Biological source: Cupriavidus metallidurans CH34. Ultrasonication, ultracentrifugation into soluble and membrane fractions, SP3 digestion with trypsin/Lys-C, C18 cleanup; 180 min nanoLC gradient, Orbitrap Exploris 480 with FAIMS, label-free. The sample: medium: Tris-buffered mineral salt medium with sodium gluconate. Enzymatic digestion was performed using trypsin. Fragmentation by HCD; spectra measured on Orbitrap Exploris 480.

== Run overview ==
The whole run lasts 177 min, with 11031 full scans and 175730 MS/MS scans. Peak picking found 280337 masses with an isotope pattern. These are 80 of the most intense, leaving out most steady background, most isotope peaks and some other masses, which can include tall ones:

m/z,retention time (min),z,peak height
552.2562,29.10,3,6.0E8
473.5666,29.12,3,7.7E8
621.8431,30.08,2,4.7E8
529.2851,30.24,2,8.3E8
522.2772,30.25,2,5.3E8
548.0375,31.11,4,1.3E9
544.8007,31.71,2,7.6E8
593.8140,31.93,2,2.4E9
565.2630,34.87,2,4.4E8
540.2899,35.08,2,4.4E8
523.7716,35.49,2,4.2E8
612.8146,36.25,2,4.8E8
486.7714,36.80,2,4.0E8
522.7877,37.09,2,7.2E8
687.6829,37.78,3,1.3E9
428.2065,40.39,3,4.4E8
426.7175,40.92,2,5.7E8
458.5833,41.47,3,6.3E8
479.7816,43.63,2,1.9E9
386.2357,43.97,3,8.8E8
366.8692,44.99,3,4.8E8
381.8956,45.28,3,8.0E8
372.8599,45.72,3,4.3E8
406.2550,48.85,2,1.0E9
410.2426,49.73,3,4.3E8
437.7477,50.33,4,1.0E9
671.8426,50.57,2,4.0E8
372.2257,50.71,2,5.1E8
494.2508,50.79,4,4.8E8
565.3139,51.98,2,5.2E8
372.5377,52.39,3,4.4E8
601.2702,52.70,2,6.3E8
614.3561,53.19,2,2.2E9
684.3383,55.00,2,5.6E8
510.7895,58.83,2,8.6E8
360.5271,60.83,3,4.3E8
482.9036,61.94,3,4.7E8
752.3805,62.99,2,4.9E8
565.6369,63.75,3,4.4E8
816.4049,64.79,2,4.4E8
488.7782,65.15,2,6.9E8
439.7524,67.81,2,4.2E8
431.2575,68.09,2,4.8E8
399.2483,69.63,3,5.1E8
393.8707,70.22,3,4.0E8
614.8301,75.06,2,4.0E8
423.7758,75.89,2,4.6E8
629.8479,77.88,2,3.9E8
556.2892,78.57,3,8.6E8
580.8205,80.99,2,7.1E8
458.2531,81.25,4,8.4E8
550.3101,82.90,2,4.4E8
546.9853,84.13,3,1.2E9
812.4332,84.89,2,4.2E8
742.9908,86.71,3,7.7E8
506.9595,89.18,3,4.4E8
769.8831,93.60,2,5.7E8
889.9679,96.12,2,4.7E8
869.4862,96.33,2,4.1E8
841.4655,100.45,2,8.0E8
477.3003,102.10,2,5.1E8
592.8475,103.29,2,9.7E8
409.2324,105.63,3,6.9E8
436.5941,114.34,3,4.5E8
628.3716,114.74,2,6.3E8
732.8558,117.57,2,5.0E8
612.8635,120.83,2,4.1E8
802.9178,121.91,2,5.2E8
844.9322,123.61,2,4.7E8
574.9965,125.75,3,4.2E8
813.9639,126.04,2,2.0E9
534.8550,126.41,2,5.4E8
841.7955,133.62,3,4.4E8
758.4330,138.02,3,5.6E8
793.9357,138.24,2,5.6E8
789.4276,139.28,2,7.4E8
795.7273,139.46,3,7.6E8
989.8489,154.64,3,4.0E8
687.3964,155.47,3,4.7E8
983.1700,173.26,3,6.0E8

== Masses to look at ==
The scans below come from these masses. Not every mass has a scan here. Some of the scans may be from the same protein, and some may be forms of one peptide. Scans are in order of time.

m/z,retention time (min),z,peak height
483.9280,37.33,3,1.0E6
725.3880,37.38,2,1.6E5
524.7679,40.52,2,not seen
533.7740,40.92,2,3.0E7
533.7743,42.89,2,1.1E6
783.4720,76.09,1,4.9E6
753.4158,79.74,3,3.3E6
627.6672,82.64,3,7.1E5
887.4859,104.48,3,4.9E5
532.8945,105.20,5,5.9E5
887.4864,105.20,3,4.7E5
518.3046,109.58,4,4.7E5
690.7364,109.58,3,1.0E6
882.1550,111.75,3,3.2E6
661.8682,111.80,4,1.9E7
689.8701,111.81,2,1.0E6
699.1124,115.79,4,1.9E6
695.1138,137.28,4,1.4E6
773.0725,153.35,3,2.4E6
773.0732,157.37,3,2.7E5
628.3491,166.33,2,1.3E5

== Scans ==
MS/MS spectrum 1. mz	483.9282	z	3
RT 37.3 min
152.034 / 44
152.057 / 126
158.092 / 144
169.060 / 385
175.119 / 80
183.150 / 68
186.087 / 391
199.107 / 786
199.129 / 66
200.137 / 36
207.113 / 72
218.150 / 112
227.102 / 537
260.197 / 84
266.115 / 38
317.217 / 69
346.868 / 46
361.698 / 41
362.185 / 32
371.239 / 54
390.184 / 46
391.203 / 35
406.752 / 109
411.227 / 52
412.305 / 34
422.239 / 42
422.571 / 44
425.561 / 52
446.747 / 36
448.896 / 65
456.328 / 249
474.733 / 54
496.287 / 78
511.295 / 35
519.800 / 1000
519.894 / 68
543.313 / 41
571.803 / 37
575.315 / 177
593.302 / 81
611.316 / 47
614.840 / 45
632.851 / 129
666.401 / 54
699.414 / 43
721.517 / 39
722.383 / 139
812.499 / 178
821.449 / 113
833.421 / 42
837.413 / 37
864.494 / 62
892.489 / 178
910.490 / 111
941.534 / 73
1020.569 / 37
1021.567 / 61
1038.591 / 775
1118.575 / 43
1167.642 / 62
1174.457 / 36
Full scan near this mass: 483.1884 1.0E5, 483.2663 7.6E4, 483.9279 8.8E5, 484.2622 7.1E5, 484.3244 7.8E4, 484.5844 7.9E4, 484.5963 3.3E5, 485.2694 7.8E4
Peaks accounted for: 218.150 -> y_2 +AK, 317.217 -> y_3 +V, 543.313 -> y_5 +PE, 699.414 -> y_6 +R, 812.499 -> y_7 +I, 406.752 -> y_7++, 941.534 -> y_8 +E, 1038.591 -> y_9 +P, 519.800 -> y_9++, 1167.642 -> y_10 +E, 632.851 -> y_11++ +P, 186.087 -> b_2 +AN, 1021.567 -> y_9-NH3, 575.315 -> y_10-H2O++, 169.060 -> b_2-NH3, 266.115 -> b_3-NH3, 158.092 -> a_2, 199.107 -> int. PE-CO, 227.102 -> int. PE, 496.287 -> int. PEIR, 722.383 -> int. PEPEIR
Likeliest peptide: ANPEPEIRPEVAK
Assignment confidence: 99%
Protein: NADP-dependent fused malic enzyme oxidoreductase phosphotransacetylase (maeB, Q1LQ12)

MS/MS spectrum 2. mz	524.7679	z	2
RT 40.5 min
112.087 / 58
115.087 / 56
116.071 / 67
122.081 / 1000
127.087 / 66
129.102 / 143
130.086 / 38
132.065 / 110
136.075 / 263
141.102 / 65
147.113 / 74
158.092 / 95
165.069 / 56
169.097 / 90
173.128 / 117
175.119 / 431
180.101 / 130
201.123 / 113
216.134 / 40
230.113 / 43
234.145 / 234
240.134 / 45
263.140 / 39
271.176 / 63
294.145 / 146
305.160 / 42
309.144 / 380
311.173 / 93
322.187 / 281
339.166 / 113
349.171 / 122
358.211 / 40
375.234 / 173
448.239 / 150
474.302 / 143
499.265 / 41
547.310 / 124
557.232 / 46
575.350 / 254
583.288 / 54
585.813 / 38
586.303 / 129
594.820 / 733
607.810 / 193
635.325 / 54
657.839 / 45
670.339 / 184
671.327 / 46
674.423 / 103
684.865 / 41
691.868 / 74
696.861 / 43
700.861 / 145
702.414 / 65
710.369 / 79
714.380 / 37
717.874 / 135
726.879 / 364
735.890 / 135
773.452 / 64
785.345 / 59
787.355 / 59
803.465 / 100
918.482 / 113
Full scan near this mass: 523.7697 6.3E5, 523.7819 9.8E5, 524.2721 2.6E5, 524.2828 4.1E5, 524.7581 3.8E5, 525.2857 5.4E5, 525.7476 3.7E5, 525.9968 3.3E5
Peaks accounted for: 147.113 -> y_1 +K, 234.145 -> y_2 +S, 349.171 -> y_3 +D, 448.239 -> y_4 +V, 547.310 -> y_5 +V, 710.369 -> y_6 +Y, 339.166 -> b_3 +(pyro)-ENI, 129.102 -> y_1-H2O, 130.086 -> y_1-NH3, 216.134 -> y_2-H2O, 583.288 -> b_5-H2O, 311.173 -> a_3, 136.075 -> immonium Y
Likeliest peptide: (pyro)-ENIYVVDSK
Assignment confidence: 75%
Other possibilities: none of these (prob. 25%)
Protein: NADP-dependent fused malic enzyme oxidoreductase phosphotransacetylase (maeB, Q1LQ12), if the peptide is right

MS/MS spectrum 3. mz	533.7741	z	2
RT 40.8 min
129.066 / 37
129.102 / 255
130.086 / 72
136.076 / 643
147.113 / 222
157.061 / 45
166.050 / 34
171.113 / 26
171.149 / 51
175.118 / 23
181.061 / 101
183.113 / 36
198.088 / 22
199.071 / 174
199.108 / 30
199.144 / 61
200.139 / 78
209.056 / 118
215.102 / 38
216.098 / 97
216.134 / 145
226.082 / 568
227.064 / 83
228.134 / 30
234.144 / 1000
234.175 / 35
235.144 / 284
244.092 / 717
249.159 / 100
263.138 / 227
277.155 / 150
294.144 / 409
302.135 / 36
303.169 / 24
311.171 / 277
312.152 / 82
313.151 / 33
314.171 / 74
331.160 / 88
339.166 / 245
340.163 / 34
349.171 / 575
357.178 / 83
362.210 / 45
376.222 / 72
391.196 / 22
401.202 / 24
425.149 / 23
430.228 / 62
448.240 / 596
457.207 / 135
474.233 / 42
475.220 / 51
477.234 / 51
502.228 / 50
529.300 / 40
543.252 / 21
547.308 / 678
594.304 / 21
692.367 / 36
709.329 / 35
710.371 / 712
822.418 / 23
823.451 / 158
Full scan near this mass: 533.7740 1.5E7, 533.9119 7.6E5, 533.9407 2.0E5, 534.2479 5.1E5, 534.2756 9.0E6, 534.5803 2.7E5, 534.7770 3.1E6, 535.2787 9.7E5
Peaks accounted for: 147.113 -> y_1 +K, 234.144 -> y_2 +S, 349.171 -> y_3 +D, 448.240 -> y_4 +V, 547.308 -> y_5 +V, 710.371 -> y_6 +Y, 823.451 -> y_7 +I, 244.092 -> b_2 +EN, 357.178 -> b_3 +I, 129.102 -> y_1-H2O, 130.086 -> y_1-NH3, 216.134 -> y_2-H2O, 331.160 -> y_3-H2O, 430.228 -> y_4-H2O, 529.300 -> y_5-H2O, 692.367 -> y_6-H2O, 226.082 -> b_2-H2O, 227.064 -> b_2-NH3, 339.166 -> b_3-H2O, 502.228 -> b_4-H2O, 216.098 -> a_2, 171.149 -> int. VV-CO, 199.144 -> int. VV, 200.139 -> int. NI-CO, 215.102 -> int. VD, 228.134 -> int. NI, 235.144 -> int. YV-CO, 249.159 -> int. IY-CO, 263.138 -> int. YV, 277.155 -> int. IY, 302.135 -> int. VDS, 314.171 -> int. VVD, 362.210 -> int. YVV, 376.222 -> int. IYV, 391.196 -> int. NIY, 401.202 -> int. VVDS, 477.234 -> int. YVVD, 136.076 -> immonium Y
Likeliest peptide: ENIYVVDSK
Assignment confidence: 99%
Protein: NADP-dependent fused malic enzyme oxidoreductase phosphotransacetylase (maeB, Q1LQ12)

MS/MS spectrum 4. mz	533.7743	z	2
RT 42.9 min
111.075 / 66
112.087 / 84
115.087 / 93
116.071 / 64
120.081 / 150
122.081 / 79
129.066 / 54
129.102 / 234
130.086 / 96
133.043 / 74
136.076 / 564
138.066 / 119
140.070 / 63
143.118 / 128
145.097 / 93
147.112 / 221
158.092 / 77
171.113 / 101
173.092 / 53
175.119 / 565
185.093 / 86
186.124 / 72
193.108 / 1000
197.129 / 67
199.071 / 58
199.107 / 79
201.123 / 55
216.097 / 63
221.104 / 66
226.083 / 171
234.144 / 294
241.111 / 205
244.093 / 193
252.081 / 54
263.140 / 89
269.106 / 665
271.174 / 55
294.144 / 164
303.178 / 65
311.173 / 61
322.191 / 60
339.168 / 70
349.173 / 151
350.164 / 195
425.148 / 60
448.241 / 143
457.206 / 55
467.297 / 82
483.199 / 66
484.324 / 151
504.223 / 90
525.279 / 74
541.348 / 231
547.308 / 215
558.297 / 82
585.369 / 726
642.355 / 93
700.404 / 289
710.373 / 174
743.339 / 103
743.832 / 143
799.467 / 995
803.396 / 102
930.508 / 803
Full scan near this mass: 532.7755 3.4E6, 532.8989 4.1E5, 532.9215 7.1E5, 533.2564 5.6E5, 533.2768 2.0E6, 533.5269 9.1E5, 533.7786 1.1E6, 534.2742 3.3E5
Same precursor as scan 3, but 2 min later. Recurring here: scan 3's b_2, y_1, y_2, y_3, y_4, y_5 and y_6.
Peaks accounted for: 147.112 -> y_1 +K, 234.144 -> y_2 +S, 349.173 -> y_3 +D, 448.241 -> y_4 +V, 547.308 -> y_5 +V, 710.373 -> y_6 +Y, 244.093 -> b_2 +EN, 129.102 -> y_1-H2O, 130.086 -> y_1-NH3, 226.083 -> b_2-H2O, 339.168 -> b_3-H2O, 216.097 -> a_2, 136.076 -> immonium Y
Likeliest peptide: ENIYVVDSK
Assignment confidence: 99%
Protein: NADP-dependent fused malic enzyme oxidoreductase phosphotransacetylase (maeB, Q1LQ12)
Probably mixed in: HMVDTPVLR, charge 2, m/z 534.29; its peaks: 175.119 -> y_1, 269.106 -> b_2, 483.199 -> b_4, 484.324 -> y_4, 585.369 -> y_5, 700.404 -> y_6, 799.467 -> y_7, 930.508 -> y_8

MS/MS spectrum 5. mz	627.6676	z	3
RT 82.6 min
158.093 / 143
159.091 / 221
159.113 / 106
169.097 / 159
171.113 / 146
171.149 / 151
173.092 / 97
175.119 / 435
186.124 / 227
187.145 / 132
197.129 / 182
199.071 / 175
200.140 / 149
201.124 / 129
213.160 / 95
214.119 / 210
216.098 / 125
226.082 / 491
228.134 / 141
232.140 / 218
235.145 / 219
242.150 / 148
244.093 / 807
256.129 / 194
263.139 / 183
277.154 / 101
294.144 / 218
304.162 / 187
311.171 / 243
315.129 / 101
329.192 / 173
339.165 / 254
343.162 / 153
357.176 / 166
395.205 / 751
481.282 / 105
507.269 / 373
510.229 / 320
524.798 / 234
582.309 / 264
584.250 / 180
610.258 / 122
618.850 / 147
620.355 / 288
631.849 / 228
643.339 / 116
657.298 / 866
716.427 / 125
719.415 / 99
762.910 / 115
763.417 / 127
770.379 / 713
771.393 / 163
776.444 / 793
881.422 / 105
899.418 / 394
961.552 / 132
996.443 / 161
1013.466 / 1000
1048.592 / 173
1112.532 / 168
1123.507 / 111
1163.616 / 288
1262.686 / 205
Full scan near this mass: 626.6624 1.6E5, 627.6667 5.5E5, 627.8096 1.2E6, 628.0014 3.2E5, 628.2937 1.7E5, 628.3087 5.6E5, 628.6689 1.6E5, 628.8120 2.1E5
Compared with scan 4, this peptide measures about 814.45 Da heavier. Shared peaks include that scan's b_2. Shifted by that mass: scan 4's y_1 to 961.552 (y_8 here), y_2 to 1048.592 (y_9 here), y_3 to 1163.616 (y_10 here), y_4 to 1262.686 (y_11 here).
Peaks accounted for: 175.119 -> y_1 +R, 232.140 -> y_2 +G, 507.269 -> y_4 +FQ, 620.355 -> y_5 +I, 719.415 -> y_6 +V, 776.444 -> y_7 +G, 961.552 -> y_8 +K(cam), 481.282 -> y_8++, 1048.592 -> y_9 +S, 524.798 -> y_9++, 1163.616 -> y_10 +D, 582.309 -> y_10++, 1262.686 -> y_11 +V, 631.849 -> y_11++, 762.910 -> y_13++ +YV, 244.093 -> b_2 +EN, 357.176 -> b_3 +I, 158.093 -> y_1-NH3, 226.082 -> b_2-H2O, 339.165 -> b_3-H2O, 216.098 -> a_2, 763.417 -> y_13++ M+1
Likeliest peptide: ENIYVVDSK(cam)GVIFQGR
Assignment confidence: 90%
Protein: NADP-dependent fused malic enzyme oxidoreductase phosphotransacetylase (maeB, Q1LQ12)

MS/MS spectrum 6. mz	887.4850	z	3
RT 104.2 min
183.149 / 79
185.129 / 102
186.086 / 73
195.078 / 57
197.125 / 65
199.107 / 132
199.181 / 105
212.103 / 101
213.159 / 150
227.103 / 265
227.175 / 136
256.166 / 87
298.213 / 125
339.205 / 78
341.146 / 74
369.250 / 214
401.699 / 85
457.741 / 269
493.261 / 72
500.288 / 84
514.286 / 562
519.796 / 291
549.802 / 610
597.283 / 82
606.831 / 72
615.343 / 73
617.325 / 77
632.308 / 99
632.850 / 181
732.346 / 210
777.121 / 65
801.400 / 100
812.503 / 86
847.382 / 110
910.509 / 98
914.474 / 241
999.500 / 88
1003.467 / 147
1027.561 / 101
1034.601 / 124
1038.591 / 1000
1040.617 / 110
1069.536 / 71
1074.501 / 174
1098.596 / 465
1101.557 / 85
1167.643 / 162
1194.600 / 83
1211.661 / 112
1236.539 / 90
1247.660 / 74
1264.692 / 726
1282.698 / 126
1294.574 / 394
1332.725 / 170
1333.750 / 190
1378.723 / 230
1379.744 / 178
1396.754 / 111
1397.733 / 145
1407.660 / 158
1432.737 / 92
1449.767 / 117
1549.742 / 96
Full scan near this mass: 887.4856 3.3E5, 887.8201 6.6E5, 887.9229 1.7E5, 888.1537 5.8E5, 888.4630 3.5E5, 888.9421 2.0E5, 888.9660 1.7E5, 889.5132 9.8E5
Against scan 1, the neutral mass is about 1210.67 Da heavier. Shared peaks include that scan's y_7, y_9, y_9++, y_10 and y_11++. Moved by the same mass: scan 1's b_2 to 1396.754 (b_13 here).
Peaks accounted for: 812.503 -> y_7, 1038.591 -> y_9 +PE, 519.796 -> y_9++, 1167.643 -> y_10 +E, 1264.692 -> y_11 +P, 632.850 -> y_11++, 1378.723 -> y_12 +N, 1449.767 -> y_13 +A, 801.400 -> b_7, 914.474 -> b_8 +I, 457.741 -> b_8++, 1027.561 -> b_9 +L, 514.286 -> b_9++, 1098.596 -> b_10 +A, 549.802 -> b_10++, 1211.661 -> b_11 +L, 1282.698 -> b_12 +A, 1396.754 -> b_13 +N, 1247.660 -> y_11-NH3, 1432.737 -> y_13-NH3, 1034.601 -> b_10-CH4SO, 1379.744 -> b_13-NH3, 185.129 -> int. LA, 186.086 -> int. AN, 199.107 -> int. PE-CO, 199.181 -> int. II-CO, 212.103 -> int. NP, 227.103 -> int. PE, 227.175 -> int. II, 256.166 -> int. ALA, 298.213 -> int. ILA, 341.146 -> int. NPE, 369.250 -> int. LALA
Likeliest peptide: TM(ox)ADRPIILALANPEPEIRPEVAK
Assignment confidence: 90%
Protein: NADP-dependent fused malic enzyme oxidoreductase phosphotransacetylase (maeB, Q1LQ12)

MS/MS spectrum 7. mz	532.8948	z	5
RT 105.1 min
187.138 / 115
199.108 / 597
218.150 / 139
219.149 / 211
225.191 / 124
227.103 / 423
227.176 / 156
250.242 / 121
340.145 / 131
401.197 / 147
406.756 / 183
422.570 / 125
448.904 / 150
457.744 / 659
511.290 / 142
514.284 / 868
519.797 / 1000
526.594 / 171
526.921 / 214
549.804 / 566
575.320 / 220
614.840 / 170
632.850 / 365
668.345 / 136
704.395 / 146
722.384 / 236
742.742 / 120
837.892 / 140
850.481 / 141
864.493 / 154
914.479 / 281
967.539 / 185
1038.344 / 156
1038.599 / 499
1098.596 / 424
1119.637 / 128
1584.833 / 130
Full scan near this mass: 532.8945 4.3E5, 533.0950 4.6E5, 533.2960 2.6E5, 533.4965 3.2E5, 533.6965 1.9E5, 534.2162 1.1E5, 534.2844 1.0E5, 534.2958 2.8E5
Same neutral mass as scan 6, at another charge. Recurring here: scan 6's b_8, b_8++, b_9++, b_10, b_10++, y_9, y_9++ and y_11++.
Peaks accounted for: 218.150 -> y_2 +AK, 406.756 -> y_7++, 1038.599 -> y_9 +PE, 519.797 -> y_9++, 632.850 -> y_11++ +PE, 401.197 -> b_7++, 914.479 -> b_8 +I, 457.744 -> b_8++, 514.284 -> b_9++ +L, 1098.596 -> b_10 +A, 549.804 -> b_10++, 511.290 -> y_9-NH3++, 575.320 -> y_10-H2O++, 850.481 -> b_8-CH4SO, 199.108 -> int. PE-CO, 227.103 -> int. PE, 227.176 -> int. II, 722.384 -> int. PEPEIR
Likeliest peptide: TM(ox)ADRPIILALANPEPEIRPEVAK
Assignment confidence: 90%
Protein: NADP-dependent fused malic enzyme oxidoreductase phosphotransacetylase (maeB, Q1LQ12)

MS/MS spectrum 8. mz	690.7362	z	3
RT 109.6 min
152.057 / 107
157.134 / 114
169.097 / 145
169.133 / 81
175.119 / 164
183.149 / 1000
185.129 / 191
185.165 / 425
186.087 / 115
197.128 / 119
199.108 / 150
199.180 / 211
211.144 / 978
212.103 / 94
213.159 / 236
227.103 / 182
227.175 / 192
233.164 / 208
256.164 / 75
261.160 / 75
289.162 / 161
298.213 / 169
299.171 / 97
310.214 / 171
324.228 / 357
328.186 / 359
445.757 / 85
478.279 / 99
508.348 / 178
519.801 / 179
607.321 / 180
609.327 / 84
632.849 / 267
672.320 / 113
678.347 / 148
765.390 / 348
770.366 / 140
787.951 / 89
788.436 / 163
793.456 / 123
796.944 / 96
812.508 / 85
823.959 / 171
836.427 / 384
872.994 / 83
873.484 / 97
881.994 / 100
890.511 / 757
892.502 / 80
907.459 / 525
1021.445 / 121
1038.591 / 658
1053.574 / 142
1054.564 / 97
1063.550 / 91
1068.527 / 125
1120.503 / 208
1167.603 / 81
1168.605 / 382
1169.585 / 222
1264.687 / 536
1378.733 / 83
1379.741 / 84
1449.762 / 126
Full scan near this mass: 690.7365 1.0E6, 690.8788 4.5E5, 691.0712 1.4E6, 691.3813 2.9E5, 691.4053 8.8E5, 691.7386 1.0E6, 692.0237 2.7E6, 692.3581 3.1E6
Compared with scan 1, the neutral mass is about 620.42 Da heavier. The peaks in common include that scan's y_9, y_9++ and y_11++.
Peaks accounted for: 1038.591 -> y_9, 519.801 -> y_9++, 1264.687 -> y_11 +PE, 632.849 -> y_11++, 1378.733 -> y_12 +N, 1449.762 -> y_13 +A, 211.144 -> b_2 +PI, 324.228 -> b_3 +I, 508.348 -> b_5 +LA, 183.149 -> a_2, 256.164 -> int. ALA, 298.213 -> int. ILA, 299.171 -> int. LAN, 1379.741 -> y_12 M+1
Likeliest peptide: PIILALANPEPEIRPEVAK
Assignment confidence: 90%
Protein: NADP-dependent fused malic enzyme oxidoreductase phosphotransacetylase (maeB, Q1LQ12)

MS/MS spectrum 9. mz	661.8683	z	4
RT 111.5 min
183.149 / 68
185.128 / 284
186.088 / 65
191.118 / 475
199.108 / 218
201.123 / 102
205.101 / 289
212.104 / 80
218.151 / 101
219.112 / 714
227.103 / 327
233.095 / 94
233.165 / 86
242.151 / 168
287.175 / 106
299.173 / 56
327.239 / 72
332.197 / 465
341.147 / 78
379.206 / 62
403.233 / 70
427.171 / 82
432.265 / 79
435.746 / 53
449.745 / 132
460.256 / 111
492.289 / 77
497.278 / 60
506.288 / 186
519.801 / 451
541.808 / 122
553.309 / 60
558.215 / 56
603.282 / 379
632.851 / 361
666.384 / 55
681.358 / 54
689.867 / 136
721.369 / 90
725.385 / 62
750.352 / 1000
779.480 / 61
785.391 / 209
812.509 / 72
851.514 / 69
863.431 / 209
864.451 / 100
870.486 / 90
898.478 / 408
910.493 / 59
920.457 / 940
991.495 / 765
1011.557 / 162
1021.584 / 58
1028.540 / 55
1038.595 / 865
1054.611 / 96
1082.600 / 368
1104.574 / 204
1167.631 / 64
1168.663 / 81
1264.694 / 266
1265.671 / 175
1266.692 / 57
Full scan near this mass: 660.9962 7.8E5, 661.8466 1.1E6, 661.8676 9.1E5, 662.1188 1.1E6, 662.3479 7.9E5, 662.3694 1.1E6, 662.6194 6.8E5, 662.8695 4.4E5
Against scan 6, the neutral mass is about 15.99 Da lighter. The peaks in common include scan 6's y_7, y_9, y_9++, y_10, y_11 and y_11++. Shifted by that mass, divided by the ion's charge: scan 6's b_8 to 898.478, b_8++ to 449.745, b_9 to 1011.557, b_9++ to 506.288, b_10 to 1082.600.
Peaks accounted for: 218.151 -> y_2 +AK, 812.509 -> y_7, 1038.595 -> y_9 +PE, 519.801 -> y_9++, 1167.631 -> y_10 +E, 1264.694 -> y_11 +P, 632.851 -> y_11++, 689.867 -> y_12++ +N, 460.256 -> y_12+++, 725.385 -> y_13++ +A, 233.095 -> b_2 +TM, 785.391 -> b_7, 898.478 -> b_8 +I, 449.745 -> b_8++, 1011.557 -> b_9 +L, 506.288 -> b_9++, 1082.600 -> b_10 +A, 541.808 -> b_10++, 201.123 -> y_2-NH3, 1021.584 -> y_9-NH3, 681.358 -> y_12-NH3++, 497.278 -> b_9-H2O++, 205.101 -> a_2, 870.486 -> a_8, 1054.611 -> a_10, 299.173 -> int. LAN, 341.147 -> int. NPE
Likeliest peptide: TMADRPIILALANPEPEIRPEVAK
Assignment confidence: 99%
Protein: NADP-dependent fused malic enzyme oxidoreductase phosphotransacetylase (maeB, Q1LQ12)
Probably mixed in: AFLAGIFGNAADR, charge 2, m/z 661.85; its peaks: 219.112 -> b_2, 332.197 -> b_3, 403.233 -> b_4, 603.282 -> y_6, 750.352 -> y_7, 920.457 -> y_9, 991.495 -> y_10, 1104.574 -> y_11

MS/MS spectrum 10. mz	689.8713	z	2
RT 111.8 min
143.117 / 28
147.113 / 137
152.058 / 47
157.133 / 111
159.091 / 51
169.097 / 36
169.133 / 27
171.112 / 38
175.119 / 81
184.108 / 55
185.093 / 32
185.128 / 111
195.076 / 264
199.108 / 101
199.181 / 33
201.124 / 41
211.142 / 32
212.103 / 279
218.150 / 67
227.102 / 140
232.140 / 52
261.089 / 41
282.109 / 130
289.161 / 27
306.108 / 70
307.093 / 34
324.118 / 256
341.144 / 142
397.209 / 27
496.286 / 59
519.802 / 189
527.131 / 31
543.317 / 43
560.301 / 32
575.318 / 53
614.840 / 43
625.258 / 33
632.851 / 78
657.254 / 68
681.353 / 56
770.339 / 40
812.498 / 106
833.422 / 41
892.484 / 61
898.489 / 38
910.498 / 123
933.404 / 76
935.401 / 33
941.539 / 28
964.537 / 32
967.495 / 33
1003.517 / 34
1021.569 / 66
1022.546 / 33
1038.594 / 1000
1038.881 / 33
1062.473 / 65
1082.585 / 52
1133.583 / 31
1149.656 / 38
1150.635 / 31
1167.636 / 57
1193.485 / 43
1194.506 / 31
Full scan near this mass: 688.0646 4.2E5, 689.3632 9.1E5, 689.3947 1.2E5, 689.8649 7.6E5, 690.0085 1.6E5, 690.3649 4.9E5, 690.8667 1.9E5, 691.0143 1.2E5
Against scan 1, this peptide measures about 71.03 Da lighter. The peaks in common include that scan's y_2, y_5, y_7, y_8, y_9, y_9++, y_10 and y_11++.
Peaks accounted for: 147.113 -> y_1 +K, 218.150 -> y_2 +A, 543.317 -> y_5 +PEV, 812.498 -> y_7 +IR, 941.539 -> y_8 +E, 1038.594 -> y_9 +P, 519.802 -> y_9++, 1167.636 -> y_10 +E, 632.851 -> y_11++ +P, 212.103 -> b_2 +NP, 341.144 -> b_3 +E, 201.124 -> y_2-NH3, 1021.569 -> y_9-NH3, 575.318 -> y_10-H2O++, 195.076 -> b_2-NH3, 324.118 -> b_3-NH3, 184.108 -> a_2, 681.353 -> precursor-NH3++, 143.117 -> int. VA-CO, 171.112 -> int. VA, 199.108 -> int. PE-CO, 227.102 -> int. PE, 397.209 -> int. PEVA, 496.286 -> int. PEIR
Likeliest peptide: NPEPEIRPEVAK
Assignment confidence: 99%
Protein: NADP-dependent fused malic enzyme oxidoreductase phosphotransacetylase (maeB, Q1LQ12)

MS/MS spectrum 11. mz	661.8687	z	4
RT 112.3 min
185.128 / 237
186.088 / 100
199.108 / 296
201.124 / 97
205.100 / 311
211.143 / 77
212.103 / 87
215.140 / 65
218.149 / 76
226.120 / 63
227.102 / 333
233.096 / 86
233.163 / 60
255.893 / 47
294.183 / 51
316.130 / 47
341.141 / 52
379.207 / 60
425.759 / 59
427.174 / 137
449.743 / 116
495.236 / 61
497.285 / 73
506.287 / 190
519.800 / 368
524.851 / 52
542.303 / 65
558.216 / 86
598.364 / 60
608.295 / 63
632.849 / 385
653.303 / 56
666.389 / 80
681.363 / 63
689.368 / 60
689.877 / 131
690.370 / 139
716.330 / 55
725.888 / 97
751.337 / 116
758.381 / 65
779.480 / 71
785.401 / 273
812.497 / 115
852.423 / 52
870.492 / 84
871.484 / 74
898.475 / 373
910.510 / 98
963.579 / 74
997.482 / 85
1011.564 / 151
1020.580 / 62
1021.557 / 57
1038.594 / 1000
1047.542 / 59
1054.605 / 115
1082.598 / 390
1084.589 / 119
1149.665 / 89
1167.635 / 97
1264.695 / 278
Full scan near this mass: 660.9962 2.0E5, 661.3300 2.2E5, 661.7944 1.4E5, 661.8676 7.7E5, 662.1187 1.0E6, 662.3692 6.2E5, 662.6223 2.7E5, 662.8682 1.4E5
Same precursor as scan 9. Shared peaks include that scan's y_2, y_7, y_9, y_9++, y_10, y_11, y_11++ and y_12++.
Peaks accounted for: 218.149 -> y_2 +AK, 812.497 -> y_7, 1038.594 -> y_9 +PE, 519.800 -> y_9++, 1167.635 -> y_10 +E, 1264.695 -> y_11 +P, 632.849 -> y_11++, 689.877 -> y_12++ +N, 233.096 -> b_2 +TM, 785.401 -> b_7, 898.475 -> b_8 +I, 449.743 -> b_8++, 1011.564 -> b_9 +L, 506.287 -> b_9++, 1082.598 -> b_10 +A, 201.124 -> y_2-NH3, 1020.580 -> y_9-H2O, 1021.557 -> y_9-NH3, 681.363 -> y_12-NH3++, 497.285 -> b_9-H2O++, 205.100 -> a_2, 1054.605 -> a_10, 185.128 -> int. LA, 186.088 -> int. AN, 199.108 -> int. PE-CO, 211.143 -> int. PI, 212.103 -> int. NP, 227.102 -> int. PE
Likeliest peptide: TMADRPIILALANPEPEIRPEVAK
Assignment confidence: 90%
Protein: NADP-dependent fused malic enzyme oxidoreductase phosphotransacetylase (maeB, Q1LQ12)

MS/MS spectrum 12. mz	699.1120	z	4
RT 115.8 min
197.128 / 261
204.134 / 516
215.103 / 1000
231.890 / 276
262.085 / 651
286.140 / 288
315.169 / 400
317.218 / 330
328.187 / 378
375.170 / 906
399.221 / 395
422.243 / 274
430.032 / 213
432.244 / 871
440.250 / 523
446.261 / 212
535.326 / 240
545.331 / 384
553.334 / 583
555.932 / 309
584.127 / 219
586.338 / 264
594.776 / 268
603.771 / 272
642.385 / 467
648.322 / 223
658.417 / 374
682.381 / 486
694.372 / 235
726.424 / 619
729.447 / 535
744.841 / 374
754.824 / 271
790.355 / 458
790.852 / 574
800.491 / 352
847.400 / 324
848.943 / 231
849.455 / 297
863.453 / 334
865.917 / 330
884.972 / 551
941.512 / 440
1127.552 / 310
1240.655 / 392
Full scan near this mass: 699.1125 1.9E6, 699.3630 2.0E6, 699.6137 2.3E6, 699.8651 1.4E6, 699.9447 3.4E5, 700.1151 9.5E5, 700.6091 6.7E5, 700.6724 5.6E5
Peaks accounted for: 317.218 -> y_3 +GLK, 432.244 -> y_4 +N(deam), 545.331 -> y_5 +L, 658.417 -> y_6 +L, 729.447 -> y_7 +A, 800.491 -> y_8 +A, 262.085 -> b_2 +M(ox)N, 375.170 -> b_3 +I, 754.824 -> b_13++, 790.355 -> b_14++ +A, 286.140 -> int. LN(deam)G, 399.221 -> int. LLN(deam)G, 790.852 -> b_14++ M+1
Likeliest peptide: M(ox)NIPVFHDDQHGTAIISTAALLN(deam)GLK
Assignment confidence: 90%
Protein: NADP-dependent fused malic enzyme oxidoreductase phosphotransacetylase (maeB, Q1LQ12)

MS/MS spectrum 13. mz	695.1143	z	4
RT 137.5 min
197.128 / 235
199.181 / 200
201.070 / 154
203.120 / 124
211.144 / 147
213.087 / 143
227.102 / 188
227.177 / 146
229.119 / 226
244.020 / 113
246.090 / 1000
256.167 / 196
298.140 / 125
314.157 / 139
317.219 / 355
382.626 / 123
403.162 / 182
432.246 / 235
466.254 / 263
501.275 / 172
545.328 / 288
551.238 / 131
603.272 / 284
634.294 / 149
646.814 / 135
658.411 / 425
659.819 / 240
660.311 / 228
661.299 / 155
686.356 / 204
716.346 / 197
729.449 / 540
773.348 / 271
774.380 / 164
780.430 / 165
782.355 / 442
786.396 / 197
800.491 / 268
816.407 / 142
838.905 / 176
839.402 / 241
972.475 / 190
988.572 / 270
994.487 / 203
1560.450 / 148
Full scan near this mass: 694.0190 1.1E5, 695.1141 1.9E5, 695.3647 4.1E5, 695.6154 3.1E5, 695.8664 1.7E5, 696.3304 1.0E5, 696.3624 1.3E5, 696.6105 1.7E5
Compared with scan 12, this peptide measures about 15.99 Da lighter. Shared peaks include that scan's y_3, y_4, y_5, y_6, y_7 and y_8. Moved by the same mass, divided by the ion's charge: scan 12's b_2 to 246.090, b_14++ to 782.355.
Peaks accounted for: 317.219 -> y_3 +GLK, 432.246 -> y_4 +N(deam), 545.328 -> y_5 +L, 658.411 -> y_6 +L, 729.449 -> y_7 +A, 800.491 -> y_8 +A, 988.572 -> y_10 +ST, 246.090 -> b_2 +MN, 782.355 -> b_14++, 838.905 -> b_15++ +I, 773.348 -> b_14-H2O++, 197.128 -> int. PV, 199.181 -> int. II-CO, 211.144 -> int. IP, 227.177 -> int. II, 229.119 -> int. LN(deam), 256.167 -> int. AAL, 839.402 -> b_15++ M+1
Likeliest peptide: MNIPVFHDDQHGTAIISTAALLN(deam)GLK
Assignment confidence: 90%
Protein: NADP-dependent fused malic enzyme oxidoreductase phosphotransacetylase (maeB, Q1LQ12)

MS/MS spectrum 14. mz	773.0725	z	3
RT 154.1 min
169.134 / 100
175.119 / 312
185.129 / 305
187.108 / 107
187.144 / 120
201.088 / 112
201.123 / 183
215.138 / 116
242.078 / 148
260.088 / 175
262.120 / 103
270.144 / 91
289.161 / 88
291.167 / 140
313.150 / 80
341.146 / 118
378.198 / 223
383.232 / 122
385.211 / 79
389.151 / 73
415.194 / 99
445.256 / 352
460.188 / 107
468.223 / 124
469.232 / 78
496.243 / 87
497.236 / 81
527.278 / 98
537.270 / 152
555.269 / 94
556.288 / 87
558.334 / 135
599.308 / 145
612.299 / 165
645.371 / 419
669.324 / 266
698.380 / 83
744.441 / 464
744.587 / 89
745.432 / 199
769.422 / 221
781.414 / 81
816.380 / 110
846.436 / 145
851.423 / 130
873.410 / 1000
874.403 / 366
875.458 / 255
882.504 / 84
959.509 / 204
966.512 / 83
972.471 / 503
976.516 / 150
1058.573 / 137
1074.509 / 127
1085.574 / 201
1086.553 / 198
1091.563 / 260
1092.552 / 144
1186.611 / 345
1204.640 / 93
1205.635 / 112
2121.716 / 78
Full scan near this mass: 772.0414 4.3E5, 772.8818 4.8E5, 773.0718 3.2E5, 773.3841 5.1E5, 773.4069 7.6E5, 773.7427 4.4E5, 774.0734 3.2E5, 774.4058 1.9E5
Peaks accounted for: 175.119 -> y_1 +R, 289.161 -> y_2 +N, 445.256 -> y_4 +GV, 558.334 -> y_5 +L, 645.371 -> y_6 +S, 744.441 -> y_7 +V, 976.516 -> y_9 +TM, 1091.563 -> y_10 +D, 1204.640 -> y_11 +L, 185.129 -> b_2 +LA, 698.380 -> b_9, 769.422 -> b_10 +A, 882.504 -> b_11 +I, 959.509 -> y_9-NH3, 1074.509 -> y_10-NH3, 537.270 -> y_10-H2O++, 1186.611 -> y_11-H2O, 389.151 -> int. C(cam)LD, 460.188 -> int. AC(cam)LD, 1205.635 -> y_11 M+1
Likeliest peptide: LAVSGAGAAAIAC(cam)LDTMVSLGVNR
Assignment confidence: 99%
Protein: NADP-dependent fused malic enzyme oxidoreductase phosphotransacetylase (maeB, Q1LQ12)
Probably mixed in: GDSVTLVGFGSFSSGK, charge 2, m/z 772.88; its peaks: 260.088 -> b_3, 291.167 -> y_3, 378.198 -> y_4, 612.299 -> y_6, 669.324 -> y_7, 873.410 -> y_9

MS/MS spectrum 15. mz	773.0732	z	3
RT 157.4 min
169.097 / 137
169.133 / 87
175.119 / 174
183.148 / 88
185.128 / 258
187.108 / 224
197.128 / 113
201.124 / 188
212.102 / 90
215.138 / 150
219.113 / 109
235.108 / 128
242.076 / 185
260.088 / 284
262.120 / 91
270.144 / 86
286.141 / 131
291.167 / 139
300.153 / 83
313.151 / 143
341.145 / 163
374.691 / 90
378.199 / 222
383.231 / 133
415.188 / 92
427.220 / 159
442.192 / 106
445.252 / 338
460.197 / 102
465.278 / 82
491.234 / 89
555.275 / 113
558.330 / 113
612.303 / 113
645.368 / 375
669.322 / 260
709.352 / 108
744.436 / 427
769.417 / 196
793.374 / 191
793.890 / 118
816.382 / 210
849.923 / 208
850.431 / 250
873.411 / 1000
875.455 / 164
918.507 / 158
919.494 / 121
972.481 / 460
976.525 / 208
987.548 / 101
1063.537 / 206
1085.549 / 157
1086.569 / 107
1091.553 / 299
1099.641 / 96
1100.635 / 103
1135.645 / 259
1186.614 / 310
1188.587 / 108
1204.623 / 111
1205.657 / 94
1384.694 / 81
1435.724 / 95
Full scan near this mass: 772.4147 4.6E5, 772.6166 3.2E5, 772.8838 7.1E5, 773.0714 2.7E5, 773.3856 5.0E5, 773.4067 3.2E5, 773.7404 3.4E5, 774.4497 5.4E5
Same precursor as scan 14, but 3 min later. Recurring here: that scan's b_10, y_1, y_4, y_5, y_6, y_7, y_9 and y_10.
Peaks accounted for: 175.119 -> y_1 +R, 445.252 -> y_4 +GVN, 558.330 -> y_5 +L, 645.368 -> y_6 +S, 744.436 -> y_7 +V, 976.525 -> y_9 +TM, 1091.553 -> y_10 +D, 185.128 -> b_2 +LA, 769.417 -> b_10, 1186.614 -> y_11-H2O, 709.352 -> y_13-H2O++
Likeliest peptide: LAVSGAGAAAIAC(cam)LDTMVSLGVNR
Assignment confidence: 90%
Protein: NADP-dependent fused malic enzyme oxidoreductase phosphotransacetylase (maeB, Q1LQ12)
Probably mixed in: GDSVTLVGFGSFSSGK, charge 2, m/z 772.88; its peaks: 260.088 -> b_3, 291.167 -> y_3, 378.199 -> y_4, 612.303 -> y_6, 669.322 -> y_7, 873.411 -> y_9, 972.481 -> y_10

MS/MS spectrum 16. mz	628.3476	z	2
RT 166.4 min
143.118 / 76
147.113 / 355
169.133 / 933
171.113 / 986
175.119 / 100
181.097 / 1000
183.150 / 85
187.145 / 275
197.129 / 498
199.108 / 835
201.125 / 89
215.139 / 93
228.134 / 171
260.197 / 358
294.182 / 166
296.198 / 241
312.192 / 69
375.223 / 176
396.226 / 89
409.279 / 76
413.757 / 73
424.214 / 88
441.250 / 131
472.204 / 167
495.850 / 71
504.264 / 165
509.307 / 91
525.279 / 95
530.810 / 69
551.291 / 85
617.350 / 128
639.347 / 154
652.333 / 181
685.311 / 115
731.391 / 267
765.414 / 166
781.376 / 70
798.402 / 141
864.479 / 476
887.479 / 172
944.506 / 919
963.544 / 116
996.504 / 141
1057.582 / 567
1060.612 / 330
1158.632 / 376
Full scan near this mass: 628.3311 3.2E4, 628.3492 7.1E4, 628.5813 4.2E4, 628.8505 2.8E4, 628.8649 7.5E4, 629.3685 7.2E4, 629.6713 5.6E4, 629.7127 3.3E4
Peaks accounted for: 147.113 -> y_1 +K, 260.197 -> y_2 +I, 375.223 -> y_3 +D, 504.264 -> y_4 +E, 617.350 -> y_5 +L, 731.391 -> y_6 +N, 887.479 -> y_8 +GV, 944.506 -> y_9 +G, 1057.582 -> y_10 +L, 1158.632 -> y_11 +T, 199.108 -> b_2 +PT, 312.192 -> b_3 +L, 639.347 -> b_7, 996.504 -> b_10 +LED, 181.097 -> b_2-H2O, 294.182 -> b_3-H2O, 171.113 -> a_2, 187.145 -> int. TL-CO, 197.129 -> int. TL-H2O, 215.139 -> int. TL, 228.134 -> int. NL, 472.204 -> int. NLED
Likeliest peptide: PTLGGVNLEDIK
Assignment confidence: 99%
Protein: NADP-dependent fused malic enzyme oxidoreductase phosphotransacetylase (maeB, Q1LQ12)

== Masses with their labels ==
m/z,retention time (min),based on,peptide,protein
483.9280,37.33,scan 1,ANPEPEIRPEVAK,maeB
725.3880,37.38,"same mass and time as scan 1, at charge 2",ANPEPEIRPEVAK,maeB
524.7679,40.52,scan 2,(pyro)-ENIYVVDSK (uncertain),"maeB, if the peptide is right"
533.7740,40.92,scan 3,ENIYVVDSK,maeB
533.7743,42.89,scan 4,ENIYVVDSK,maeB
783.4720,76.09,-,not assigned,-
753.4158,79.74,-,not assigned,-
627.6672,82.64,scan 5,ENIYVVDSK(cam)GVIFQGR,maeB
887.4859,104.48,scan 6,TM(ox)ADRPIILALANPEPEIRPEVAK,maeB
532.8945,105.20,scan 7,TM(ox)ADRPIILALANPEPEIRPEVAK,maeB
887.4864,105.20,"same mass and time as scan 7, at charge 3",TM(ox)ADRPIILALANPEPEIRPEVAK,maeB
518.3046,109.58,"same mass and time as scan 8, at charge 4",PIILALANPEPEIRPEVAK,maeB
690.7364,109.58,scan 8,PIILALANPEPEIRPEVAK,maeB
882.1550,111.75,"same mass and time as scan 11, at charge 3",TMADRPIILALANPEPEIRPEVAK,maeB
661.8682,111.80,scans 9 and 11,TMADRPIILALANPEPEIRPEVAK,maeB
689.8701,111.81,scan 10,NPEPEIRPEVAK,maeB
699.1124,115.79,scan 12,M(ox)NIPVFHDDQHGTAIISTAALLN(deam)GLK,maeB
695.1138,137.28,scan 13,MNIPVFHDDQHGTAIISTAALLN(deam)GLK,maeB
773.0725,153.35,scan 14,LAVSGAGAAAIAC(cam)LDTMVSLGVNR,maeB
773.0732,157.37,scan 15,LAVSGAGAAAIAC(cam)LDTMVSLGVNR,maeB
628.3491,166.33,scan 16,PTLGGVNLEDIK,maeB

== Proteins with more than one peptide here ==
- Scans 1, 3, 4, 5, 6, 7, 8, 9, 10, 11, 12, 13, 14, 15 and 16: 9 peptides of NADP-dependent fused malic enzyme oxidoreductase phosphotransacetylase (maeB, Q1LQ12). These scans cover residues 144-155, 170-195, 206-245 and 291-314 of its 773 residues. Scan 2 may belong here too.